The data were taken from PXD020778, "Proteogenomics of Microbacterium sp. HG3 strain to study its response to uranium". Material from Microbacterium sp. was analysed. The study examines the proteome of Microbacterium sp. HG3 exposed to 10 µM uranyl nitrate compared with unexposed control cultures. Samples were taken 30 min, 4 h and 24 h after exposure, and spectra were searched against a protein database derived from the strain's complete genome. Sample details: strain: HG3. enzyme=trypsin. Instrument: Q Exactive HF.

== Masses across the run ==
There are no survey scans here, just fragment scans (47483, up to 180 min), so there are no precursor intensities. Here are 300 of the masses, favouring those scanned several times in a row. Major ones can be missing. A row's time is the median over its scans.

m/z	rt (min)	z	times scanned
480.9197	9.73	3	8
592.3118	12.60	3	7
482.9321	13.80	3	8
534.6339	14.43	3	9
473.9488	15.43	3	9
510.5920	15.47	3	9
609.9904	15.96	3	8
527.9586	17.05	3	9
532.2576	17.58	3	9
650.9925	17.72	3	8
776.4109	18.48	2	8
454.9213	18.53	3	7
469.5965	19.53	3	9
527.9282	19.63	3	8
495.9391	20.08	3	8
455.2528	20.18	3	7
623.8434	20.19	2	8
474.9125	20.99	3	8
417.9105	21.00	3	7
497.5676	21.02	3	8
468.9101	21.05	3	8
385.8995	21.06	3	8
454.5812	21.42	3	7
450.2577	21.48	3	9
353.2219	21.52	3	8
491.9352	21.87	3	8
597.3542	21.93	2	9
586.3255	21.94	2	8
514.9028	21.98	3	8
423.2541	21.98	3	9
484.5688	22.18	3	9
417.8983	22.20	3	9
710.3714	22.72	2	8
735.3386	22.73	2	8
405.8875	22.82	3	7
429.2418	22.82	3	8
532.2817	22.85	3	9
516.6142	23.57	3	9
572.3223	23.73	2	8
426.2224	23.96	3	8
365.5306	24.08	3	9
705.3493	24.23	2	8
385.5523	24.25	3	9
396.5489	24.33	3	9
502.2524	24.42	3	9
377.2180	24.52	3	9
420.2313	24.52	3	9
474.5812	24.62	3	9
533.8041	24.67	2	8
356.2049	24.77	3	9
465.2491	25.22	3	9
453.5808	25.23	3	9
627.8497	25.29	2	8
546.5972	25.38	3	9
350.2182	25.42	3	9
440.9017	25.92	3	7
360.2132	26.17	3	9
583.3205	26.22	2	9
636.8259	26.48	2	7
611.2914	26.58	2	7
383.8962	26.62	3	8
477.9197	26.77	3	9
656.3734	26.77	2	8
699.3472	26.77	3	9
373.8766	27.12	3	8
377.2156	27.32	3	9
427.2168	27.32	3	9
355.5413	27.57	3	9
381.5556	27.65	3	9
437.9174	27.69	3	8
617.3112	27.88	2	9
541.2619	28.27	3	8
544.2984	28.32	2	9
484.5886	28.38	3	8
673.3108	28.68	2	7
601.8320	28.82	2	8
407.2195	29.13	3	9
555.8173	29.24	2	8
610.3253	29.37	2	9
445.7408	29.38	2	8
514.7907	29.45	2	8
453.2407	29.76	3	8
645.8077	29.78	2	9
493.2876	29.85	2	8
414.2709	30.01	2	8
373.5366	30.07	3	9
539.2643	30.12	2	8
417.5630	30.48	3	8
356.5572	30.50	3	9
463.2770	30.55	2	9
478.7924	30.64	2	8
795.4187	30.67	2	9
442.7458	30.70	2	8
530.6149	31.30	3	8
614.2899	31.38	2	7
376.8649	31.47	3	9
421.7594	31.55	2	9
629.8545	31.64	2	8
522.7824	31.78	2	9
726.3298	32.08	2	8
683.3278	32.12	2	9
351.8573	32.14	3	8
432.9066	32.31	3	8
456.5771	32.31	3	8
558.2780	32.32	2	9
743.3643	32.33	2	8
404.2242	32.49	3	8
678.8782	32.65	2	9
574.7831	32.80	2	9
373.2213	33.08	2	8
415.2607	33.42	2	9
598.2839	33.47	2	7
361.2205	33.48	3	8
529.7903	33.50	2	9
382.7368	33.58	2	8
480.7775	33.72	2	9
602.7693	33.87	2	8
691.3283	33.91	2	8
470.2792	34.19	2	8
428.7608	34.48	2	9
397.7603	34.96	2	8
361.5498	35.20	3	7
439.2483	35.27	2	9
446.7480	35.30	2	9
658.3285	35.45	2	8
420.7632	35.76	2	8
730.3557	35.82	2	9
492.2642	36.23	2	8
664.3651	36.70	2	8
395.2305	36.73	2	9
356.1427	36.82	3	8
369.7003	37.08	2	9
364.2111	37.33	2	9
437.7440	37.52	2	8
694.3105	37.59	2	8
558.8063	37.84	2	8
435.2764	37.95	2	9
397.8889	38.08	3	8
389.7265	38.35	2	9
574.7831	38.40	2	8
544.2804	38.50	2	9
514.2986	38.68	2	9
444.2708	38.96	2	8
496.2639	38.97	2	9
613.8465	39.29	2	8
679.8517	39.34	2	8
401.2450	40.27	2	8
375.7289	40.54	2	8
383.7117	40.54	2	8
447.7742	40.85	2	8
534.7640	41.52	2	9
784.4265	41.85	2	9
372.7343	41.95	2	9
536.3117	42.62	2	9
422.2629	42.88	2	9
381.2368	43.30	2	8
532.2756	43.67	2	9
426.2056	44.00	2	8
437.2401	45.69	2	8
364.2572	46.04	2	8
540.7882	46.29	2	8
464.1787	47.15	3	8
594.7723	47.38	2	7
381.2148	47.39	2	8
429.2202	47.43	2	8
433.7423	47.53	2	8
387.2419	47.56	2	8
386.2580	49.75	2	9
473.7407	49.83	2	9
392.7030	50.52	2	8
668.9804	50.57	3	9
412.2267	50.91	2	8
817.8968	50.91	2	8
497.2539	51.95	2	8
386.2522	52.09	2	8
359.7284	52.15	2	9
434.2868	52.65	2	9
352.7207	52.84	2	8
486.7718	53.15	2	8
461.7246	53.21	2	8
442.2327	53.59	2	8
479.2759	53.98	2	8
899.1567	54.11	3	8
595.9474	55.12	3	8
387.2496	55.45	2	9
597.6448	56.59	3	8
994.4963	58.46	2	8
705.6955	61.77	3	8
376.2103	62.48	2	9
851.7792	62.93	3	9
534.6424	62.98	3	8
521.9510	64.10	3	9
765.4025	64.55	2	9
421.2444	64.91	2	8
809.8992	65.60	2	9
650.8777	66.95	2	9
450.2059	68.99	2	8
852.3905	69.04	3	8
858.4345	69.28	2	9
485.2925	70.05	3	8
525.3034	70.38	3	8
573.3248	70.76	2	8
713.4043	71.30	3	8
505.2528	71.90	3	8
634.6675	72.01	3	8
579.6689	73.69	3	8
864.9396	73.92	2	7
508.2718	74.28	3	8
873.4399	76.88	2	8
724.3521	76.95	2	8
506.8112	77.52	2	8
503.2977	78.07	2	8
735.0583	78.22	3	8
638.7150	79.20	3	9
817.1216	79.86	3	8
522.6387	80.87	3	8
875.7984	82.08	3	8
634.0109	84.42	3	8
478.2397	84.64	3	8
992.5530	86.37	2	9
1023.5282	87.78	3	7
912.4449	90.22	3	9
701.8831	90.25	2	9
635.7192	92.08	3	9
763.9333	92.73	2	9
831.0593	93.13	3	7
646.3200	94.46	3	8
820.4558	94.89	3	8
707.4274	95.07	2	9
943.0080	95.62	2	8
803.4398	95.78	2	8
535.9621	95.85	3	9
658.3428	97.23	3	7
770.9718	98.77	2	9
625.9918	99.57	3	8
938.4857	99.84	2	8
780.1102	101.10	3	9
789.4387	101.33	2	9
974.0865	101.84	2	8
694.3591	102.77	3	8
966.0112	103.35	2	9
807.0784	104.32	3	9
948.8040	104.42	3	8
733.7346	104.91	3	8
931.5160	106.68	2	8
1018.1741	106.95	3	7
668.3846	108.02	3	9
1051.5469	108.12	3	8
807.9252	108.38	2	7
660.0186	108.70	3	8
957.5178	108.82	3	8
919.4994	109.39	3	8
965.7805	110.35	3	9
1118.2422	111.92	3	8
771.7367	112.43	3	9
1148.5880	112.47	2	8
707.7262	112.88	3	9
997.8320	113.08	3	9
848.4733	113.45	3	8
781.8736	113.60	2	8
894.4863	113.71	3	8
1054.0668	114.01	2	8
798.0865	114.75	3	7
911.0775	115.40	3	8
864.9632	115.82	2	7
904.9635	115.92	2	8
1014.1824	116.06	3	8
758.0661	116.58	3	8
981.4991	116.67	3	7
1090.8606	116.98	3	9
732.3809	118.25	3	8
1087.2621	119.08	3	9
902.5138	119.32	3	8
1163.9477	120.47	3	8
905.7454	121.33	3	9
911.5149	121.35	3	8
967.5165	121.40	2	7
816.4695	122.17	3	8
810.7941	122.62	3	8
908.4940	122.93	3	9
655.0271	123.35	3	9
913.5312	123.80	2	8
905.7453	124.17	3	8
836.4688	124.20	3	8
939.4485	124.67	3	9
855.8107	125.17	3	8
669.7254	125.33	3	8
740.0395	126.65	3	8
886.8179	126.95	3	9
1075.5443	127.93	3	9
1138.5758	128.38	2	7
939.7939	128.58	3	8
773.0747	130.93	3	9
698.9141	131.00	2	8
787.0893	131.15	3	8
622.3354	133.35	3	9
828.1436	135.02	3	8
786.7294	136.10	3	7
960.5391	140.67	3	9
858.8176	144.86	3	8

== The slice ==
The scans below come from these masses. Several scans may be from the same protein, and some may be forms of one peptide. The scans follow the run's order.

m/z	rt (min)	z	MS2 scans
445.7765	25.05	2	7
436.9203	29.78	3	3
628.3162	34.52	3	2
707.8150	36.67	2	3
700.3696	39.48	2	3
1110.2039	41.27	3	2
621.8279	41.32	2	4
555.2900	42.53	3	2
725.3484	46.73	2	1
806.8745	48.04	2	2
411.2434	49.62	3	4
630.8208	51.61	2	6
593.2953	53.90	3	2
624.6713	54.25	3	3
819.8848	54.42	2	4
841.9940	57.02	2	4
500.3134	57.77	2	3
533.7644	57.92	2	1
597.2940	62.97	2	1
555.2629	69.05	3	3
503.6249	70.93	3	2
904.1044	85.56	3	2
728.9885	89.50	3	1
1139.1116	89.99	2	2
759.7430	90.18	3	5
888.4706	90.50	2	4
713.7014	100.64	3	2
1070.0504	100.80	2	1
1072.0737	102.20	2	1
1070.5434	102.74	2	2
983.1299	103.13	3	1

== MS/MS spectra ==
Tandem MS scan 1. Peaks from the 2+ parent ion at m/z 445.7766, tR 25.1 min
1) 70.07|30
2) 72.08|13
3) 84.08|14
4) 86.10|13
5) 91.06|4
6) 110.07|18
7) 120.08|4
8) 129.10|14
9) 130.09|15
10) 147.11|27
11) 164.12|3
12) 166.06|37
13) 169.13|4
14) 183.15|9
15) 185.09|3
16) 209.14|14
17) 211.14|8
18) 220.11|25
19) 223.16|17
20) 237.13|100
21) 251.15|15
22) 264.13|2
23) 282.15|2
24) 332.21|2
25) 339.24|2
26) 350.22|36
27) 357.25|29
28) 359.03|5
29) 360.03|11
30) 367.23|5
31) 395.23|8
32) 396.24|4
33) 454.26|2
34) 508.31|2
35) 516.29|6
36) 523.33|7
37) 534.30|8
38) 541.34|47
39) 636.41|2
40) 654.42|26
Candidate peptides:
1. VHIPSPIK	0.99
Peak assignments: y1 (147.11) | y3 (357.25) | y5 (541.34) | y6 (654.42) | y7++ (396.24) | b2 (237.13) | b3 (350.22) | b5 (534.30) | y1-H2O (129.10) | y1-NH3 (130.09) | y3-H2O (339.24) | y5-H2O (523.33) | y6-H2O (636.41) | b3-H2O (332.21) | b5-H2O (516.29) | a2 (209.14) | int. IP-CO (183.15) | int. PS (185.09) | int. IP (211.14) | int. HI-CO (223.16) | int. HI (251.15) | int. PSP-H2O (264.13) | int. PSP (282.15) | int. IPSP (395.23) | imm P (70.07) | imm V (72.08) | imm K-NH3 (84.08) | imm L/I (86.10) | imm H (110.07)

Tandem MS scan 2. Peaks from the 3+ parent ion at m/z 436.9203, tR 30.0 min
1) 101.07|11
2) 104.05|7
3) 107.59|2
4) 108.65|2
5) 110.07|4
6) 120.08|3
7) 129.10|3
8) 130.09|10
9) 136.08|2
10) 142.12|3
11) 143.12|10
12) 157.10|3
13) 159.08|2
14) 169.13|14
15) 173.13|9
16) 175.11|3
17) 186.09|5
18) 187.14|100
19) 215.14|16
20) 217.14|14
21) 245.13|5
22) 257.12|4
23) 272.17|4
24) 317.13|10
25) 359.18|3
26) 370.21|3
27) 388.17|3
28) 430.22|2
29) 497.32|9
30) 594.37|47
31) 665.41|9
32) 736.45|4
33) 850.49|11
Candidate peptides:
1. TLLMNAAPPKPR	0.99
Source protein: DNA topoisomerase (ATP-hydrolyzing) (F6W70_08890, A0AAD3ZZX7, Microbacterium maritypicum)
Peak assignments: y2 (272.17) | y4 (497.32) | y5 (594.37) | y6 (665.41) | y7 (736.45) | y8 (850.49) | b2 (215.14) | a2 (187.14) | int. NA (186.09) | int. LM-CO (217.14) | int. LM (245.13) | int. NAA (257.12) | int. MNA (317.13) | int. LMN (359.18) | int. MNAA (388.17) | imm M (104.05)

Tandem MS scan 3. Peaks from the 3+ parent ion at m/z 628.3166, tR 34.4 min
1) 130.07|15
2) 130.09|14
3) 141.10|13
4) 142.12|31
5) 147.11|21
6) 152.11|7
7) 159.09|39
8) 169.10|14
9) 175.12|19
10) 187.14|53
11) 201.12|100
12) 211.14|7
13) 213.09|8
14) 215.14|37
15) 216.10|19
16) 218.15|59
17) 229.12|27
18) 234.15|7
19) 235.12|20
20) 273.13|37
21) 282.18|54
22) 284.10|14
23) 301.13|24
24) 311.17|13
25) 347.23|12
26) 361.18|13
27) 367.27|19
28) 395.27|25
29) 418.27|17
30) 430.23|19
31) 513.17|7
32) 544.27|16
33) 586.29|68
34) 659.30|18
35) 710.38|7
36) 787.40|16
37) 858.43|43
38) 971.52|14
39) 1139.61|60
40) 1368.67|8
Candidate peptides:
1. ITNWNDPAIAKDNPDAK	0.99
Source protein: Phosphate-binding protein (pstS, A0AAD3ZZ15, Microbacterium maritypicum)
Peak assignments: y1 (147.11) | y2 (218.15) | y4 (430.23) | y5 (544.27) | y6 (659.30) | y7 (787.40) | y8 (858.43) | y9 (971.52) | y11 (1139.61) | y13 (1368.67) | b2 (215.14) | y1-NH3 (130.09) | y2-NH3 (201.12) | b3-H2O (311.17) | a2 (187.14) | int. PA-CO (141.10) | int. PA (169.10) | int. TN (216.10) | int. NW-CO (273.13) | int. PAI (282.18) | int. NW (301.13) | imm W (159.09)

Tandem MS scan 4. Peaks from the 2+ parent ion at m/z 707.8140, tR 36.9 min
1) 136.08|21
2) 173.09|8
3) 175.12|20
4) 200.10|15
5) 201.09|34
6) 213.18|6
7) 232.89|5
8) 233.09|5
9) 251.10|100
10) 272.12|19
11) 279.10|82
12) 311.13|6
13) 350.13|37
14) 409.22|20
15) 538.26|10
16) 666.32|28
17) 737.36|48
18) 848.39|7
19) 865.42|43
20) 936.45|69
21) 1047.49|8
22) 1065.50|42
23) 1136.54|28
Candidate peptides:
1. DYAEAQAQESFR	0.99
Peak assignments: y1 (175.12) | y3 (409.22) | y4 (538.26) | y5 (666.32) | y6 (737.36) | y7 (865.42) | y8 (936.45) | y9 (1065.50) | y10 (1136.54) | b2 (279.10) | b3 (350.13) | y7-NH3 (848.39) | y9-H2O (1047.49) | a2 (251.10) | int. AE-CO (173.09) | int. AQ (200.10) | int. AE (201.09) | int. AEA (272.12) | imm Y (136.08)

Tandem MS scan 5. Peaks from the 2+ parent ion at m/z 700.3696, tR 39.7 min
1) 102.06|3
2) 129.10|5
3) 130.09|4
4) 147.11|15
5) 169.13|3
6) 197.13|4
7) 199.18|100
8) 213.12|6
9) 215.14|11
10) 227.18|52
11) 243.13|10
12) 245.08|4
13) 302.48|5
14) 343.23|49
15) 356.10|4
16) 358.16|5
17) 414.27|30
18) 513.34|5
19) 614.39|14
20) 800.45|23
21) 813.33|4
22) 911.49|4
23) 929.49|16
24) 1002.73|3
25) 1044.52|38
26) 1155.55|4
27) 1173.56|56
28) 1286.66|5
Candidate peptides:
1. ILEDEGETVAPVK	0.99
Peak assignments: y1 (147.11) | y3 (343.23) | y4 (414.27) | y5 (513.34) | y6 (614.39) | y8 (800.45) | y9 (929.49) | y10 (1044.52) | y11 (1173.56) | y12 (1286.66) | b2 (227.18) | y1-H2O (129.10) | y1-NH3 (130.09) | y9-H2O (911.49) | y11-H2O (1155.55) | a2 (199.18) | int. PV-CO (169.13) | int. PV (197.13) | int. LE-CO (215.14) | int. LE (243.13) | int. ED (245.08) | int. LED (358.16) | imm E (102.06)

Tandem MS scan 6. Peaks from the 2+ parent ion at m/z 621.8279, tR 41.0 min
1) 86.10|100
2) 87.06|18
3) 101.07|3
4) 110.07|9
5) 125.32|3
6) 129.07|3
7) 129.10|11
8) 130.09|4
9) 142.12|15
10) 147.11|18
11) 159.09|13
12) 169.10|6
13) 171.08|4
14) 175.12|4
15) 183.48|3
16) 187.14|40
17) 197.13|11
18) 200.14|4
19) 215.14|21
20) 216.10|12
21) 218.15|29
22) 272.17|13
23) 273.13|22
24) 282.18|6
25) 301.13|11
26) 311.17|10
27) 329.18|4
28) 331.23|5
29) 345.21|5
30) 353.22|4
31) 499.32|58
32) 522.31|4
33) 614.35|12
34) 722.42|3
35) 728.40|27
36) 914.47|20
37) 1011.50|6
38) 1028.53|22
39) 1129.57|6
Relative to scan 3, this peptide measures about 640.29 Da lighter. Shared peaks include scan 3's b2, y1 and y2. Shifted by that mass: that scan's y9 to 331.23 (y3 here), y11 to 499.32 (y5 here), y13 to 728.40 (y7 here).
Candidate peptides:
1. ITNWNDPAIAK	0.99
Source protein: Phosphate-binding protein (pstS, A0AAD3ZZ15, Microbacterium maritypicum)
Peak assignments: y1 (147.11) | y2 (218.15) | y3 (331.23) | y5 (499.32) | y6 (614.35) | y7 (728.40) | y8 (914.47) | y10 (1129.57) | b2 (215.14) | b3 (329.18) | y1-H2O (129.10) | y1-NH3 (130.09) | y2-H2O (200.14) | y9-NH3 (1011.50) | b2-H2O (197.13) | b3-H2O (311.17) | a2 (187.14) | int. PA (169.10) | int. TN (216.10) | int. NW-CO (273.13) | int. PAI (282.18) | int. NW (301.13) | int. PAIA (353.22) | imm L/I (86.10) | imm N (87.06) | imm W (159.09)

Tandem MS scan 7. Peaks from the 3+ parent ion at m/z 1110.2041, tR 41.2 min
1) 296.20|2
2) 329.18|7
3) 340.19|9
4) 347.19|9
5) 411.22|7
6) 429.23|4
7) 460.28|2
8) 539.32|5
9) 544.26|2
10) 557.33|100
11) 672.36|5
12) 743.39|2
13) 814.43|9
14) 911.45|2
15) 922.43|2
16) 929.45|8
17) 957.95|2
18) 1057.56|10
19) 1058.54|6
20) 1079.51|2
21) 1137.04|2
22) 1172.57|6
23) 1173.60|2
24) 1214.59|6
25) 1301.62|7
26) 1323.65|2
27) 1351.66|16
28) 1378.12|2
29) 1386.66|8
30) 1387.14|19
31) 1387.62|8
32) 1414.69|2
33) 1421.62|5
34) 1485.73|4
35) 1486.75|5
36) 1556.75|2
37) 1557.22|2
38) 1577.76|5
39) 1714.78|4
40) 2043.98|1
Candidate peptides:
1. VTLDDNASEIRHPEHEALEDKDAADPLEAK	0.99
Source protein: Succinate--CoA ligase [ADP-forming] subunit beta (sucC, A0AAD3X1V0, Microbacterium maritypicum)
Peak assignments: y3 (347.19) | y4 (460.28) | y5 (557.33) | y6 (672.36) | y7 (743.39) | y8 (814.43) | y9 (929.45) | y10 (1057.56) | y11 (1172.57) | y12 (1301.62) | y13 (1414.69) | y14 (1485.73) | b4 (429.23) | b5 (544.26) | b11 (1214.59) | b12 (1351.66) | b14 (1577.76) | b15 (1714.78) | b16++ (922.43) | b17++ (957.95) | b25++ (1386.66) | y3-H2O (329.18) | y5-H2O (539.32) | y9-H2O (911.45) | b3-H2O (296.20) | b4-H2O (411.22) | b25-NH3++ (1378.12) | int. PLE (340.19)

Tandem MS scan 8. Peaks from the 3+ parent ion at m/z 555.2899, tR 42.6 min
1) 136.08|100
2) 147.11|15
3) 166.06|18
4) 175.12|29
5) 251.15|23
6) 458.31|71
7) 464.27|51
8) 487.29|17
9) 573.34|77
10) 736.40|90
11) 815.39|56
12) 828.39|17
Candidate peptides:
1. LHPHGDSAIYDALVR	0.90
Source protein: DNA topoisomerase (ATP-hydrolyzing) (F6W70_08890, A0AAD3ZZX7, Microbacterium maritypicum)
Peak assignments: y1 (175.12) | y4 (458.31) | y5 (573.34) | y6 (736.40) | b2 (251.15) | b8 (815.39) | imm Y (136.08)

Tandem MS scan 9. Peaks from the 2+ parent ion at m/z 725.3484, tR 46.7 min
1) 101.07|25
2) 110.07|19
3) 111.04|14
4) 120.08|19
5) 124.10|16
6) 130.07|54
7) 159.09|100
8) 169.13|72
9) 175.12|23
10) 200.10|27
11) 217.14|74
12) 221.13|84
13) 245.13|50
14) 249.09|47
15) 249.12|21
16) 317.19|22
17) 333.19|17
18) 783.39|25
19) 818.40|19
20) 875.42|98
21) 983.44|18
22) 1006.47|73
Candidate peptides:
1. LMAQMGADVTDAAR	0.90
Peak assignments: y1 (175.12) | y3 (317.19) | y8 (818.40) | y9 (875.42) | y10 (1006.47) | b2 (245.13) | a2 (217.14) | imm Q (101.07)

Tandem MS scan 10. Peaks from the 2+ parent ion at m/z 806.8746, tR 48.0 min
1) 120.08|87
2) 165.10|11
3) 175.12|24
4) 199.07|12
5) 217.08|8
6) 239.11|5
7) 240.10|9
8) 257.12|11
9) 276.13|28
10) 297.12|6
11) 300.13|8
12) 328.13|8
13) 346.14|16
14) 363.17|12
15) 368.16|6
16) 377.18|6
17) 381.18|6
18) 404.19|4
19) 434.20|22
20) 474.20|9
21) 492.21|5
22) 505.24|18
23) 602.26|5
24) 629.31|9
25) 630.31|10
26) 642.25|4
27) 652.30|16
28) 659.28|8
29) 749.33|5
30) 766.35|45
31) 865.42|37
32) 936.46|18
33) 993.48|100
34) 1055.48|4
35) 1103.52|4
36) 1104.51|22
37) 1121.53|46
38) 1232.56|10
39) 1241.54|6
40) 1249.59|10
Candidate peptides:
1. ESFQQGAVNFAGSDR	0.99
Source protein: Phosphate-binding protein (pstS, A0AAD3ZZ15, Microbacterium maritypicum)
Peak assignments: y1 (175.12) | y3 (377.18) | y4 (434.20) | y5 (505.24) | y6 (652.30) | y7 (766.35) | y8 (865.42) | y9 (936.46) | y10 (993.48) | y11 (1121.53) | y12 (1249.59) | b2 (217.08) | b4 (492.21) | y7-NH3 (749.33) | y11-H2O (1103.52) | y11-NH3 (1104.51) | y12-NH3 (1232.56) | b2-H2O (199.07) | b3-H2O (346.14) | b4-H2O (474.20) | b5-H2O (602.26) | b6-H2O (659.28) | int. QQ (257.12) | int. FQ (276.13) | int. SFQ (363.17) | int. FQQ (404.19) | imm F (120.08)

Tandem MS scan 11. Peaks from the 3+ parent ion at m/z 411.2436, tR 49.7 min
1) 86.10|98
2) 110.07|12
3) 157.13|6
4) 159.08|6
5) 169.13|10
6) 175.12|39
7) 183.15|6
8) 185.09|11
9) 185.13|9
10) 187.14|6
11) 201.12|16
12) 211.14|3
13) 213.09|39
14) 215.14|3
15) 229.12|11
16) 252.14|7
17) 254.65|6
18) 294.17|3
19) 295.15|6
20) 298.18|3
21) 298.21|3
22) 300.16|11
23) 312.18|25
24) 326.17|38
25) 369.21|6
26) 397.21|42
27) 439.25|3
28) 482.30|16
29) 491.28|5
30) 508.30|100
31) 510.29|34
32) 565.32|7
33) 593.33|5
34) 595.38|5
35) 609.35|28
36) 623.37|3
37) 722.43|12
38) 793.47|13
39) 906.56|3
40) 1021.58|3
Candidate peptides:
1. LPDLAITPVHR	0.99
Source protein: Phosphate-binding protein (pstS, A0AAD3ZZ15, Microbacterium maritypicum)
Peak assignments: y1 (175.12) | y2 (312.18) | y4 (508.30) | y4++ (254.65) | y5 (609.35) | y6 (722.43) | y7 (793.47) | y8 (906.56) | y9 (1021.58) | b2 (211.14) | b3 (326.17) | b4 (439.25) | b5 (510.29) | b6 (623.37) | y2-H2O (294.17) | y2-NH3 (295.15) | y4-NH3 (491.28) | a2 (183.15) | a3 (298.18) | a5 (482.30) | a6 (595.38) | int. LA-CO (157.13) | int. PD-CO (185.09) | int. LA (185.13) | int. IT-CO (187.14) | int. DL-CO (201.12) | int. PD (213.09) | int. IT (215.14) | int. DL (229.12) | int. LAI (298.21) | int. DLA (300.16) | int. PDLA (397.21) | imm L/I (86.10) | imm H (110.07)

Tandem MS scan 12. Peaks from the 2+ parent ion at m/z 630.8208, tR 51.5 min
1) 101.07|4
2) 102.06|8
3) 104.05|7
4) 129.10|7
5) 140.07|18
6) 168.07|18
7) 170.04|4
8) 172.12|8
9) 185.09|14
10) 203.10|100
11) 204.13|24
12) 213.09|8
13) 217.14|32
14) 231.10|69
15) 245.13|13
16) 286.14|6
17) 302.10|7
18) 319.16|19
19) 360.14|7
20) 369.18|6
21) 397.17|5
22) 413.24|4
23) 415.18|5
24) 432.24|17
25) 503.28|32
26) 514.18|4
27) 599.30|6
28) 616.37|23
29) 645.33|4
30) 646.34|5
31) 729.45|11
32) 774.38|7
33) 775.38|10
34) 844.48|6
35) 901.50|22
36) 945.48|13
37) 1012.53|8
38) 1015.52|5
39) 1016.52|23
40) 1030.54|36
Candidate peptides:
1. TEEGDIIALDGK	0.99
Source protein: Succinate--CoA ligase [ADP-forming] subunit beta (sucC, A0AAD3X1V0, Microbacterium maritypicum)
Peak assignments: y2 (204.13) | y3 (319.16) | y4 (432.24) | y5 (503.28) | y6 (616.37) | y7 (729.45) | y8 (844.48) | y9 (901.50) | y10 (1030.54) | b2 (231.10) | b3 (360.14) | y1-H2O (129.10) | y10-H2O (1012.53) | b2-H2O (213.09) | b5-H2O (514.18) | a2 (203.10) | int. GDI (286.14) | int. EGD (302.10) | int. DIIA (413.24) | imm E (102.06)

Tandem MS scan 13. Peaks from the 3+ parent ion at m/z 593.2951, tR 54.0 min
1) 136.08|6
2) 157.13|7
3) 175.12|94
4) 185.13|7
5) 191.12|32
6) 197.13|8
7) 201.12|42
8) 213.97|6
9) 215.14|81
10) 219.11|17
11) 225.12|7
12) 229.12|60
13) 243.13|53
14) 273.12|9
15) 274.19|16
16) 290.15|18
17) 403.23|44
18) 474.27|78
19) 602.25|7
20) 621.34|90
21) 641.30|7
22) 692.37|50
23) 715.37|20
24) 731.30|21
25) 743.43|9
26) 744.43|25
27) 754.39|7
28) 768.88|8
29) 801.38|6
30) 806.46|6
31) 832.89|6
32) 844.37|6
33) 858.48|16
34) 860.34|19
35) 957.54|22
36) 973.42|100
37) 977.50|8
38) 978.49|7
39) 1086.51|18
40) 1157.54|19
Candidate peptides:
1. IEEGRTDGDLAFAIDR	0.75
2. IEDGRTEGDLAFAIDR	0.25
The fragments do not clearly separate these candidates.
Source protein: Phosphate-binding protein (pstS, A0AAD3ZZ15, Microbacterium maritypicum), if the peptide is right
Peak assignments under the best match: y1 (175.12) | y2 (290.15) | y3 (403.23) | y4 (474.27) | y5 (621.34) | y6 (692.37) | y9 (977.50) | y15++ (832.89) | b2 (243.13) | b7 (801.38) | b9 (973.42) | b10 (1086.51) | b11 (1157.54) | y2-NH3 (273.12) | b2-H2O (225.12) | a2 (215.14) | int. LA-CO (157.13) | int. LA (185.13) | int. AF-CO (191.12) | int. DL-CO (201.12) | int. AF (219.11) | int. DL (229.12)

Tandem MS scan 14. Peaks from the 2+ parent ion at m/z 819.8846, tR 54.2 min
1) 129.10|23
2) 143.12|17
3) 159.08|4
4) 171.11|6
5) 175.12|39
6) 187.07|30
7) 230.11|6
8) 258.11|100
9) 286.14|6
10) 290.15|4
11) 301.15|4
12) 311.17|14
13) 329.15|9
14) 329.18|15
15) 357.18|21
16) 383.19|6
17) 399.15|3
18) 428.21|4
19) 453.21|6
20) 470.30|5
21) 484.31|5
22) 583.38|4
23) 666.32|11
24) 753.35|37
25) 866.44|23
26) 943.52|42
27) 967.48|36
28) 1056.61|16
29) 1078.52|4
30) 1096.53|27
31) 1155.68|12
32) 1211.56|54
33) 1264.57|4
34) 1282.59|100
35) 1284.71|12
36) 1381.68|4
Candidate peptides:
1. ADAVADETLSNVYDR	0.99
Peak assignments: y1 (175.12) | y2 (290.15) | y3 (453.21) | y5 (666.32) | y6 (753.35) | y7 (866.44) | y8 (967.48) | y9 (1096.53) | y10 (1211.56) | y11 (1282.59) | b2 (187.07) | b3 (258.11) | b4 (357.18) | b5 (428.21) | y9-H2O (1078.52) | y11-H2O (1264.57) | a2 (159.08) | a3 (230.11) | a4 (329.18) | int. AV-CO (143.12) | int. AV (171.11) | int. DAV (286.14) | int. SNV (301.15)
Further peaks fit a co-eluting peptide: ILKEVLPESSGVIVR, charge 2, m/z 819.99; its peaks: b4 (484.31) | y9 (943.52) | y10 (1056.61) | y11 (1155.68) | y12 (1284.71)

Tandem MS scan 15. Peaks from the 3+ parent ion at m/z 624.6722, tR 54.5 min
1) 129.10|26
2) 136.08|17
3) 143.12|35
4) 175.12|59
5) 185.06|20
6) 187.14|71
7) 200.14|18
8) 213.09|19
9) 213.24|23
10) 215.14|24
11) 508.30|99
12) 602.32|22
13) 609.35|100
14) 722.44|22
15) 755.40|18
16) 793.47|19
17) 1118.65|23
Relative to scan 11, the neutral mass is about 640.29 Da heavier. Recurring here: that scan's y1, y4, y5, y6 and y7.
Candidate peptides:
1. DNPDAKLPDLAITPVHR	0.90
Source protein: Phosphate-binding protein (pstS, A0AAD3ZZ15, Microbacterium maritypicum)
Peak assignments: y1 (175.12) | y4 (508.30) | y5 (609.35) | y6 (722.44) | y7 (793.47) | y10 (1118.65) | int. IT-CO (187.14) | int. AK (200.14) | int. PD (213.09) | int. IT (215.14)

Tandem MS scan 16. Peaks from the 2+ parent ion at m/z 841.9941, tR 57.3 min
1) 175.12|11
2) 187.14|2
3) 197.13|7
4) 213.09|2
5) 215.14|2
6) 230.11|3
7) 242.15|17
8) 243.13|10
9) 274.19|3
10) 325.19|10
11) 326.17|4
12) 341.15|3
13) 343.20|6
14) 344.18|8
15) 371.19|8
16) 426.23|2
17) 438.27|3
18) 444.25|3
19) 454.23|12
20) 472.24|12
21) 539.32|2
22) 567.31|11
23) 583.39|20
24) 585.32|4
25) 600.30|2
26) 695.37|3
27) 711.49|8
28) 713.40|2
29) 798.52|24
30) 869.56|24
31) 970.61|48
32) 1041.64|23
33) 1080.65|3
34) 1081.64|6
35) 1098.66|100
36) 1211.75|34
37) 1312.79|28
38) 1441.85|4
Candidate peptides:
1. GALETLGATASKPLVVR	0.99
Source protein: Succinate--CoA ligase [ADP-forming] subunit beta (sucC, A0AAD3X1V0, Microbacterium maritypicum)
Peak assignments: y1 (175.12) | y2 (274.19) | y5 (583.39) | y6 (711.49) | y7 (798.52) | y8 (869.56) | y9 (970.61) | y10 (1041.64) | y11 (1098.66) | y12 (1211.75) | y13 (1312.79) | b3 (242.15) | b4 (371.19) | b5 (472.24) | b6 (585.32) | y11-H2O (1080.65) | y11-NH3 (1081.64) | b5-H2O (454.23) | b6-H2O (567.31) | b8-H2O (695.37) | a4 (343.20) | a5 (444.25) | int. TL-CO (187.14) | int. TL-H2O (197.13) | int. TL (215.14) | int. GAT (230.11) | int. LE (243.13) | int. LET-H2O (326.17) | int. LET (344.18)

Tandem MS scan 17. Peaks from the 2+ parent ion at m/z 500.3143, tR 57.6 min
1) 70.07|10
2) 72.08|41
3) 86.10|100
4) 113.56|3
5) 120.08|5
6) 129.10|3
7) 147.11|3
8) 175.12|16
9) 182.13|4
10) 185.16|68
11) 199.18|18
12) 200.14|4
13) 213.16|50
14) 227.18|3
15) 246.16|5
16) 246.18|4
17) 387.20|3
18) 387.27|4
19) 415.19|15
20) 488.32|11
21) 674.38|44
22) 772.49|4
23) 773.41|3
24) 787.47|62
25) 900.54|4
Candidate peptides:
1. VLLGETVLR	0.99
Peak assignments: y1 (175.12) | y3 (387.27) | y4 (488.32) | y6 (674.38) | y7 (787.47) | b2 (213.16) | a2 (185.16) | int. LL-CO (199.18) | int. LL (227.18) | imm V (72.08) | imm L/I (86.10)

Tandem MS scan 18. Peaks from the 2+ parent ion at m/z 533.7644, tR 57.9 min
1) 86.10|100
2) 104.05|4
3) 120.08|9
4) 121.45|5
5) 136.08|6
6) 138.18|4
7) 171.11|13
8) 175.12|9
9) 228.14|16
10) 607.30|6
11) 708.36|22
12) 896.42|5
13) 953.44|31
Candidate peptides:
1. IGGMTGMLMR	0.99
Source protein: SufE family protein (NMQ05_08520, A0ACD4BAV3, Microbacterium maritypicum)
Peak assignments: y1 (175.12) | y5 (607.30) | y6 (708.36) | y8 (896.42) | y9 (953.44) | b2 (171.11) | b3 (228.14) | imm L/I (86.10) | imm M (104.05)

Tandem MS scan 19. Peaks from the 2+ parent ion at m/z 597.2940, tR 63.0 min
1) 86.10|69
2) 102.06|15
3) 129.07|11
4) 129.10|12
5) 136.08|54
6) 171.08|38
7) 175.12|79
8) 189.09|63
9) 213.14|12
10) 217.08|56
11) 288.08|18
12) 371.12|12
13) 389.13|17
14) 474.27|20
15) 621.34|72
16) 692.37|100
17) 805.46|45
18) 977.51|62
Candidate peptides:
1. TDGDLAFAIDR	0.99
Source protein: Phosphate-binding protein (pstS, A0AAD3ZZ15, Microbacterium maritypicum)
Peak assignments: y1 (175.12) | y4 (474.27) | y5 (621.34) | y6 (692.37) | y7 (805.46) | y9 (977.51) | b2 (217.08) | b4 (389.13) | b4-H2O (371.12) | a2 (189.09) | int. DGD (288.08) | imm L/I (86.10)

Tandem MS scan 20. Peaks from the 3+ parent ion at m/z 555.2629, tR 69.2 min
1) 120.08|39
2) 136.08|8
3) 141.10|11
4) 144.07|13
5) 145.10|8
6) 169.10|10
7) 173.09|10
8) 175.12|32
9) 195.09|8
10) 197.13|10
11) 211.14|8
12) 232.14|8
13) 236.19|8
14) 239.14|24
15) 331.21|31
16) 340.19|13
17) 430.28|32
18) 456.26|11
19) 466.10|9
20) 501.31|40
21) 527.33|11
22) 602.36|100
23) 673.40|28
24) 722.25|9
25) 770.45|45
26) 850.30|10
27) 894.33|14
Candidate peptides: unidentified

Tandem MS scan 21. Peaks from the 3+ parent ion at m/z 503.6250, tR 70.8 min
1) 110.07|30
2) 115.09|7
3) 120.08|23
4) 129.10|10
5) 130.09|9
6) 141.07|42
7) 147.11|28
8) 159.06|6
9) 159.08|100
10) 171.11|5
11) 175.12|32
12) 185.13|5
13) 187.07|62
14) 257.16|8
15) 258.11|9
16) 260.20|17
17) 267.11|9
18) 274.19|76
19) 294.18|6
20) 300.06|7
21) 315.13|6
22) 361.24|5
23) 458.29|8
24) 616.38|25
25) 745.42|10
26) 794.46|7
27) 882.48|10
Candidate peptides:
1. ADAAGLRPWIPTLK	0.90
Peak assignments: y1 (147.11) | y2 (260.20) | y3 (361.24) | y4 (458.29) | b2 (187.07) | b3 (258.11) | y1-H2O (129.10) | y1-NH3 (130.09) | a2 (159.08) | int. GL (171.11)
Further peaks fit a co-eluting peptide: DAQALEHELGSLAR, charge 3, m/z 503.93; its peaks: y1 (175.12) | b3 (315.13) | y6 (616.38) | y7 (745.42) | y8 (882.48)

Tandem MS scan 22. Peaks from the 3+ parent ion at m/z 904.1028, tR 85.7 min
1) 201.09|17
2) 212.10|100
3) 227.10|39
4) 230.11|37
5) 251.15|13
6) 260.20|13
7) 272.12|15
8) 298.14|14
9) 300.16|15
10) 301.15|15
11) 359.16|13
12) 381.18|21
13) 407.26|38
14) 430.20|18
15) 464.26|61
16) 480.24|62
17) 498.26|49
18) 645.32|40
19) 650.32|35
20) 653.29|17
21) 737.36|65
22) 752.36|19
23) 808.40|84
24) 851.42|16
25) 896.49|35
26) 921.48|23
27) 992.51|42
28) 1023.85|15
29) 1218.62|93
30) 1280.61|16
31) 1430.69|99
Candidate peptides:
1. ASAAEVVDLSEHAPDPEALASADFAAR	0.90
Peak assignments: y4 (464.26) | y6 (650.32) | y7 (737.36) | y8 (808.40) | y9 (921.48) | y10 (992.51) | y12 (1218.62) | y14 (1430.69) | y25+++ (851.42) | b3 (230.11) | b4 (301.15) | b5 (430.20) | b13 (1280.61) | b3-H2O (212.10) | int. AE (201.09) | int. PE (227.10) | int. AAE (272.12) | int. PEA (298.14) | int. AEV (300.16) | int. APDP (381.18)

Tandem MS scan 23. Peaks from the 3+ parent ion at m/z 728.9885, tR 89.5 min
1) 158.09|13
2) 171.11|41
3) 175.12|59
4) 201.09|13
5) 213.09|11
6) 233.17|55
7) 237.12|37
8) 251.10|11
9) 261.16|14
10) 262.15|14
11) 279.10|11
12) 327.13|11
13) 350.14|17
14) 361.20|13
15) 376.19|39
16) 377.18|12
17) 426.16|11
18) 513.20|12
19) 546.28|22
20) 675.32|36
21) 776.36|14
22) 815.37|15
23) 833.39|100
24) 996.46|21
Candidate peptides:
1. LFDYYADAETYGTENAWR	0.99
Peak assignments: y1 (175.12) | y2 (361.20) | y4 (546.28) | y5 (675.32) | y6 (776.36) | y7 (833.39) | y8 (996.46) | b2 (261.16) | b3 (376.19) | y1-NH3 (158.09) | y7-H2O (815.37) | a2 (233.17) | int. AE (201.09) | int. DY-CO (251.10) | int. DY (279.10) | int. YY (327.13) | int. YAD (350.14) | int. FDY (426.16) | int. DYYA (513.20)

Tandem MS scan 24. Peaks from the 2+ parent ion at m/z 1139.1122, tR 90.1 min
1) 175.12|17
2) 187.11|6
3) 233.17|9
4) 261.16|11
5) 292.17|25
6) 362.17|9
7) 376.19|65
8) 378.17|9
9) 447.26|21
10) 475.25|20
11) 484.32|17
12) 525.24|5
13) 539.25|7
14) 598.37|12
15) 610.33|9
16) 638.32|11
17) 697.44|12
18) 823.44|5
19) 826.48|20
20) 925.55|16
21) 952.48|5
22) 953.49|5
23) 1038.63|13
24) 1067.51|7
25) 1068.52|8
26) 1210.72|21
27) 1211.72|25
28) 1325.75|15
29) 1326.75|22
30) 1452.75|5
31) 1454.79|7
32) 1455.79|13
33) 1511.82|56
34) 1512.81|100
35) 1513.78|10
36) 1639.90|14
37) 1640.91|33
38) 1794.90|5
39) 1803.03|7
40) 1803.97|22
Candidate peptides:
1. LFDVYKGEDATLVEVNPLVR	0.99
Source protein: Succinate--CoA ligase [ADP-forming] subunit beta (sucC, A0AAD3X1V0, Microbacterium maritypicum)
Peak assignments: y1 (175.12) | y4 (484.32) | y5 (598.37) | y6 (697.44) | y7 (826.48) | y8 (925.55) | y9 (1038.63) | y11 (1210.72) | y12 (1325.75) | y13 (1454.79) | y14 (1511.82) | y15 (1639.90) | b2 (261.16) | b3 (376.19) | b4 (475.25) | b5 (638.32) | b7 (823.44) | b8 (952.48) | b9 (1067.51) | a2 (233.17) | a4 (447.26) | int. YK (292.17) | int. FDV (362.17) | int. DVY (378.17) | int. FDVY (525.24) | b8 M+1 (953.49) | y11 M+1 (1211.72) | y12 M+1 (1326.75) | y14 M+1 (1512.81)

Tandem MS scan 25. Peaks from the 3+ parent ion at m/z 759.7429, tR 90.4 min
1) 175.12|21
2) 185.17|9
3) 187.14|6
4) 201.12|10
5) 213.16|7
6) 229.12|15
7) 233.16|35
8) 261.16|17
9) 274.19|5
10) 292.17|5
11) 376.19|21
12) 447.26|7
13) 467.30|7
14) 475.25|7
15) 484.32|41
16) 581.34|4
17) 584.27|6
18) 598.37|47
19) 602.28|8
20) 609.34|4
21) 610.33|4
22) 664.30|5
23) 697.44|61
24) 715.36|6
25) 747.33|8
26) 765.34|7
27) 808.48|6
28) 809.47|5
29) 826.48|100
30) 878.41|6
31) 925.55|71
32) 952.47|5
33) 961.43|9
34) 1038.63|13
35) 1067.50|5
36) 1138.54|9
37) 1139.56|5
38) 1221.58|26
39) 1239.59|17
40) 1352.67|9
The same neutral mass as scan 24, in a different charge state and at about the same time. The peaks in common include scan 24's b9, y1, y4, y5, y6, y7, y8 and y9.
Candidate peptides:
1. LFDVYKGEDATLVEVNPLVR	0.99
Source protein: Succinate--CoA ligase [ADP-forming] subunit beta (sucC, A0AAD3X1V0, Microbacterium maritypicum)
Peak assignments: y1 (175.12) | y2 (274.19) | y4 (484.32) | y5 (598.37) | y6 (697.44) | y7 (826.48) | y8 (925.55) | y9 (1038.63) | b2 (261.16) | b3 (376.19) | b4 (475.25) | b8 (952.47) | b9 (1067.50) | b10 (1138.54) | b11 (1239.59) | b12 (1352.67) | y4-NH3 (467.30) | y5-NH3 (581.34) | b11-H2O (1221.58) | a2 (233.16) | a4 (447.26) | int. LV-CO (185.17) | int. VE-CO (201.12) | int. LV (213.16) | int. VE (229.12) | int. YK (292.17)

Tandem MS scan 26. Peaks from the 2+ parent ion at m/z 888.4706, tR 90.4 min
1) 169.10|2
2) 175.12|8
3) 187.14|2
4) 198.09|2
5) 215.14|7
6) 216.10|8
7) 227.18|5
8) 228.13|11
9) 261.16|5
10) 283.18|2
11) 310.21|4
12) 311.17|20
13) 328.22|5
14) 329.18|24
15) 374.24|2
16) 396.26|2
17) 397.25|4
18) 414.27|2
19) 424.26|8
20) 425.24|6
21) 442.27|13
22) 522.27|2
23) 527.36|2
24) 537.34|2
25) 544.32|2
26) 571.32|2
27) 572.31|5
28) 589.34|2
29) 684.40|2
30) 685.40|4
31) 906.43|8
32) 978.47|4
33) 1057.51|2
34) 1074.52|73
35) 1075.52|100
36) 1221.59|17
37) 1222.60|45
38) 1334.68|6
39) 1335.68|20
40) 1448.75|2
Candidate peptides:
1. LNTLLFPAPSAEFAER	0.99
Peak assignments: y1 (175.12) | y4 (522.27) | y8 (906.43) | y10 (1074.52) | y11 (1221.59) | y12 (1334.68) | b2 (228.13) | b3 (329.18) | b4 (442.27) | b3-H2O (311.17) | b4-H2O (424.26) | b5-H2O (537.34) | b6-H2O (684.40) | b6-NH3 (685.40) | a4 (414.27) | int. PA (169.10) | int. TL-CO (187.14) | int. NT-H2O (198.09) | int. TL (215.14) | int. NT (216.10) | int. LL (227.18) | int. LF (261.16) | int. TLL-H2O (310.21) | int. TLL (328.22) | int. LLF (374.24)

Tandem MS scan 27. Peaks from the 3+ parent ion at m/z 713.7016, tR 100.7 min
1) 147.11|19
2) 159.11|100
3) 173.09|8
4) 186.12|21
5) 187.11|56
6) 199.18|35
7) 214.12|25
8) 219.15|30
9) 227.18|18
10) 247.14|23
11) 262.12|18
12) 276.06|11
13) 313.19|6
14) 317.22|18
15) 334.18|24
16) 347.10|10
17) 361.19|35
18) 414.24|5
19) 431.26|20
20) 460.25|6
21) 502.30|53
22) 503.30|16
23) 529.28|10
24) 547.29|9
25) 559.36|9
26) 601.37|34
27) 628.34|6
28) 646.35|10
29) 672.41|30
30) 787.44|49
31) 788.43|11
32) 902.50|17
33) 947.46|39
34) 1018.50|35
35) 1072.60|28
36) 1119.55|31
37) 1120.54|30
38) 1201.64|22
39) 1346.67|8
Candidate peptides:
1. SVFVNVFGGITAC[+57.0215]DAVANGIK	0.99
Source protein: Succinate--CoA ligase [ADP-forming] subunit beta (sucC, A0AAD3X1V0, Microbacterium maritypicum)
Peak assignments: y1 (147.11) | y3 (317.22) | y3++ (159.11) | y4 (431.26) | y5 (502.30) | y6 (601.37) | y7 (672.41) | y8 (787.44) | y9 (947.46) | y10 (1018.50) | y11 (1119.55) | y14 (1346.67) | b2 (187.11) | b3 (334.18) | b5 (547.29) | b6 (646.35) | y4-NH3 (414.24) | b5-H2O (529.28) | b6-H2O (628.34) | int. TA (173.09) | int. VN-CO (186.12) | int. VN (214.12) | int. VF-CO (219.15) | int. VF (247.14) | int. FGG (262.12) | int. C[+57.0215]D (276.06) | int. VNV (313.19) | int. AC[+57.0215]D (347.10) | int. FVN (361.19) | int. VFVN (460.25)

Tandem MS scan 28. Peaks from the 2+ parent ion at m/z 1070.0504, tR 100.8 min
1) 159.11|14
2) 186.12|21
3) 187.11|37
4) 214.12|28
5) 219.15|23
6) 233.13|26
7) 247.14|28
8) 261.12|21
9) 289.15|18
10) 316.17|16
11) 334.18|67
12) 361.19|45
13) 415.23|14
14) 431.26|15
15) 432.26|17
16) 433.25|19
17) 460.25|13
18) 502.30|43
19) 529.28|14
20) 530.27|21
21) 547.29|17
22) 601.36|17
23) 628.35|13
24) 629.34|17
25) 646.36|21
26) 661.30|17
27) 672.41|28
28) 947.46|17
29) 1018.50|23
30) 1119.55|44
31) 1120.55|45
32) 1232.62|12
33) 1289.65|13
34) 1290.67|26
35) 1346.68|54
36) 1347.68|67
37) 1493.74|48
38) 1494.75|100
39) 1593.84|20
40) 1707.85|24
Same neutral mass as scan 27, at another charge and at about the same time. Shared peaks include that scan's b6, y4, y5, y7, y9, y10, y11 and y14.
Candidate peptides:
1. SVFVNVFGGITAC[+57.0215]DAVANGIK	0.99
Source protein: Succinate--CoA ligase [ADP-forming] subunit beta (sucC, A0AAD3X1V0, Microbacterium maritypicum)
Peak assignments: y4 (431.26) | y5 (502.30) | y7 (672.41) | y9 (947.46) | y10 (1018.50) | y11 (1119.55) | y12 (1232.62) | y13 (1289.65) | y14 (1346.68) | y15 (1493.74) | b2 (187.11) | b3 (334.18) | b4 (433.25) | b5 (547.29) | b6 (646.36) | b3-H2O (316.17) | b4-H2O (415.23) | b5-H2O (529.28) | b5-NH3 (530.27) | b6-H2O (628.35) | a2 (159.11) | int. VN-CO (186.12) | int. VN (214.12) | int. VF-CO (219.15) | int. VF (247.14) | int. FVN (361.19) | int. VFVN (460.25) | y11 M+1 (1120.55) | y14 M+1 (1347.68)

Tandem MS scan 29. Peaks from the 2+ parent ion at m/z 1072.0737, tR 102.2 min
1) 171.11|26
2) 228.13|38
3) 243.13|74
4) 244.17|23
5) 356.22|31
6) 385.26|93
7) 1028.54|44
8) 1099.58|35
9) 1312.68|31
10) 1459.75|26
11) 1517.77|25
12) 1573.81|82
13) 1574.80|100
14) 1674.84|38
Candidate peptides:
1. ELIITGGFNVAPTEVENALR	0.90
Source protein: AMP-binding protein (F6W70_07820, A0AAD3X6T0, Microbacterium maritypicum)
Peak assignments: y9 (1028.54) | y10 (1099.58) | y12 (1312.68) | y13 (1459.75) | y15 (1573.81) | y16 (1674.84) | b2 (243.13) | b3 (356.22) | int. VA (171.11)

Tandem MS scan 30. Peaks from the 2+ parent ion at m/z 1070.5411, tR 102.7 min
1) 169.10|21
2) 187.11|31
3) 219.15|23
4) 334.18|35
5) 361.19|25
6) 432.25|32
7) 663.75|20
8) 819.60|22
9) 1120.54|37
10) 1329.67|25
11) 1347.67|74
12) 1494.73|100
Relative to scan 28, this peptide measures about 0.98 Da heavier. Shared peaks include scan 28's b2 and b3. Moved by the same mass: that scan's y4 to 432.25, y11 to 1120.54, y14 to 1347.67, y15 to 1494.73.
Candidate peptides:
1. SVFVNVFGGITAC[+57.0215]DAVAN[+0.9840]GIK	0.85
Source protein: Succinate--CoA ligase [ADP-forming] subunit beta (sucC, A0AAD3X1V0, Microbacterium maritypicum)
Peak assignments: y4 (432.25) | y11 (1120.54) | y14 (1347.67) | y15 (1494.73) | b2 (187.11) | b3 (334.18) | y14-H2O (1329.67) | b2-H2O (169.10) | int. FVN (361.19)

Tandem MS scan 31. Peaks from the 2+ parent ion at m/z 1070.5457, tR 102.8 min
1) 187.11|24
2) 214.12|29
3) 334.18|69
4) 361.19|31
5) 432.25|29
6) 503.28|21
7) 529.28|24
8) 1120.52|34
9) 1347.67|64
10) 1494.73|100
The same precursor as scan 30 and at about the same time. Shared peaks include that scan's b2, b3, y4, y11, y14 and y15.
Candidate peptides:
1. SVFVNVFGGITAC[+57.0215]DAVAN[+0.9840]GIK	0.85
Source protein: Succinate--CoA ligase [ADP-forming] subunit beta (sucC, A0AAD3X1V0, Microbacterium maritypicum)
Peak assignments: y4 (432.25) | y5 (503.28) | y11 (1120.52) | y14 (1347.67) | y15 (1494.73) | b2 (187.11) | b3 (334.18) | b5-H2O (529.28) | int. VN (214.12) | int. FVN (361.19)

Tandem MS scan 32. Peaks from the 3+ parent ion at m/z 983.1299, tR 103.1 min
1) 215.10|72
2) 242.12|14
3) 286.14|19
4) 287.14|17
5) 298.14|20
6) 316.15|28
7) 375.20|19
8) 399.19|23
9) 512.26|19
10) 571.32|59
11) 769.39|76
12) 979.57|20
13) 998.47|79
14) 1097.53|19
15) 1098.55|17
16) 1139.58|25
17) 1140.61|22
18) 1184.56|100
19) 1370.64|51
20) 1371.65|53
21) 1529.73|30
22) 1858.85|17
Candidate peptides:
1. DVTTGQFLDIAEESAWSVNDGSLHAER	0.90
Peak assignments: y3 (375.20) | y4 (512.26) | y7 (769.39) | y9 (998.47) | y10 (1097.53) | y11 (1184.56) | y12 (1370.64) | b2 (215.10) | b3 (316.15) | y2-NH3 (287.14) | b3-H2O (298.14) | b4-H2O (399.19) | y12 M+1 (1371.65)

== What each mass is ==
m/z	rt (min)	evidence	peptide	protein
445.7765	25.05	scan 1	VHIPSPIK	-
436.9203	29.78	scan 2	TLLMNAAPPKPR	DNA topoisomerase (ATP-hydrolyzing) (A0AAD3ZZX7)
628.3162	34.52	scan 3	ITNWNDPAIAKDNPDAK	pstS
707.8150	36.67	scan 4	DYAEAQAQESFR	-
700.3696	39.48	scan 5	ILEDEGETVAPVK	-
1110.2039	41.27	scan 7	VTLDDNASEIRHPEHEALEDKDAADPLEAK	sucC
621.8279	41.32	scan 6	ITNWNDPAIAK	pstS
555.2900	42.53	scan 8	LHPHGDSAIYDALVR	DNA topoisomerase (ATP-hydrolyzing) (A0AAD3ZZX7)
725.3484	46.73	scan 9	LMAQMGADVTDAAR	-
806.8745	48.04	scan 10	ESFQQGAVNFAGSDR	pstS
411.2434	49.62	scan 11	LPDLAITPVHR	pstS
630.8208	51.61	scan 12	TEEGDIIALDGK	sucC
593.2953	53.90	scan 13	IEEGRTDGDLAFAIDR (uncertain)	pstS, if the peptide is right
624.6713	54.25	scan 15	DNPDAKLPDLAITPVHR	pstS
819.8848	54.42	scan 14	ADAVADETLSNVYDR	-
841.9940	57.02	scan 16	GALETLGATASKPLVVR	sucC
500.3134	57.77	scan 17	VLLGETVLR	-
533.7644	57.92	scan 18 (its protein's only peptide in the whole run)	IGGMTGMLMR	SufE family protein (A0ACD4BAV3) (rests on one peptide)
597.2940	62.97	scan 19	TDGDLAFAIDR	pstS
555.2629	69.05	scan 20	unknown	-
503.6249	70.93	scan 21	ADAAGLRPWIPTLK	-
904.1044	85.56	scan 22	ASAAEVVDLSEHAPDPEALASADFAAR	-
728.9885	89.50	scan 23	LFDYYADAETYGTENAWR	-
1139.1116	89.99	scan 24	LFDVYKGEDATLVEVNPLVR	sucC
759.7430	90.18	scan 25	LFDVYKGEDATLVEVNPLVR	sucC
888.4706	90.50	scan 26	LNTLLFPAPSAEFAER	-
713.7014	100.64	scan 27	SVFVNVFGGITAC[+57.0215]DAVANGIK	sucC
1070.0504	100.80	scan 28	SVFVNVFGGITAC[+57.0215]DAVANGIK	sucC
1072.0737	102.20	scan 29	ELIITGGFNVAPTEVENALR	AMP-binding protein (A0AAD3X6T0)
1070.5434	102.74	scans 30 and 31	SVFVNVFGGITAC[+57.0215]DAVAN[+0.9840]GIK	sucC
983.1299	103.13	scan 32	DVTTGQFLDIAEESAWSVNDGSLHAER	-

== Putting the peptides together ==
- Scans 2 and 8: 2 peptides of DNA topoisomerase (ATP-hydrolyzing) (F6W70_08890, A0AAD3ZZX7, Microbacterium maritypicum). These scans cover residues 83-97 and 490-501 of its 813 residues.
- Scans 3, 6, 10, 11, 15 and 19: 6 peptides of Phosphate-binding protein (pstS, A0AAD3ZZ15, Microbacterium maritypicum). These scans cover residues 87-101, 159-186 and 286-296 of its 368 residues. Scan 13 may belong here too.
- Scans 7, 12, 16, 24, 25, 27, 28, 30 and 31: 5 peptides of Succinate--CoA ligase [ADP-forming] subunit beta (sucC, A0AAD3X1V0, Microbacterium maritypicum). These scans cover residues 176-237 and 311-348 of its 388 residues.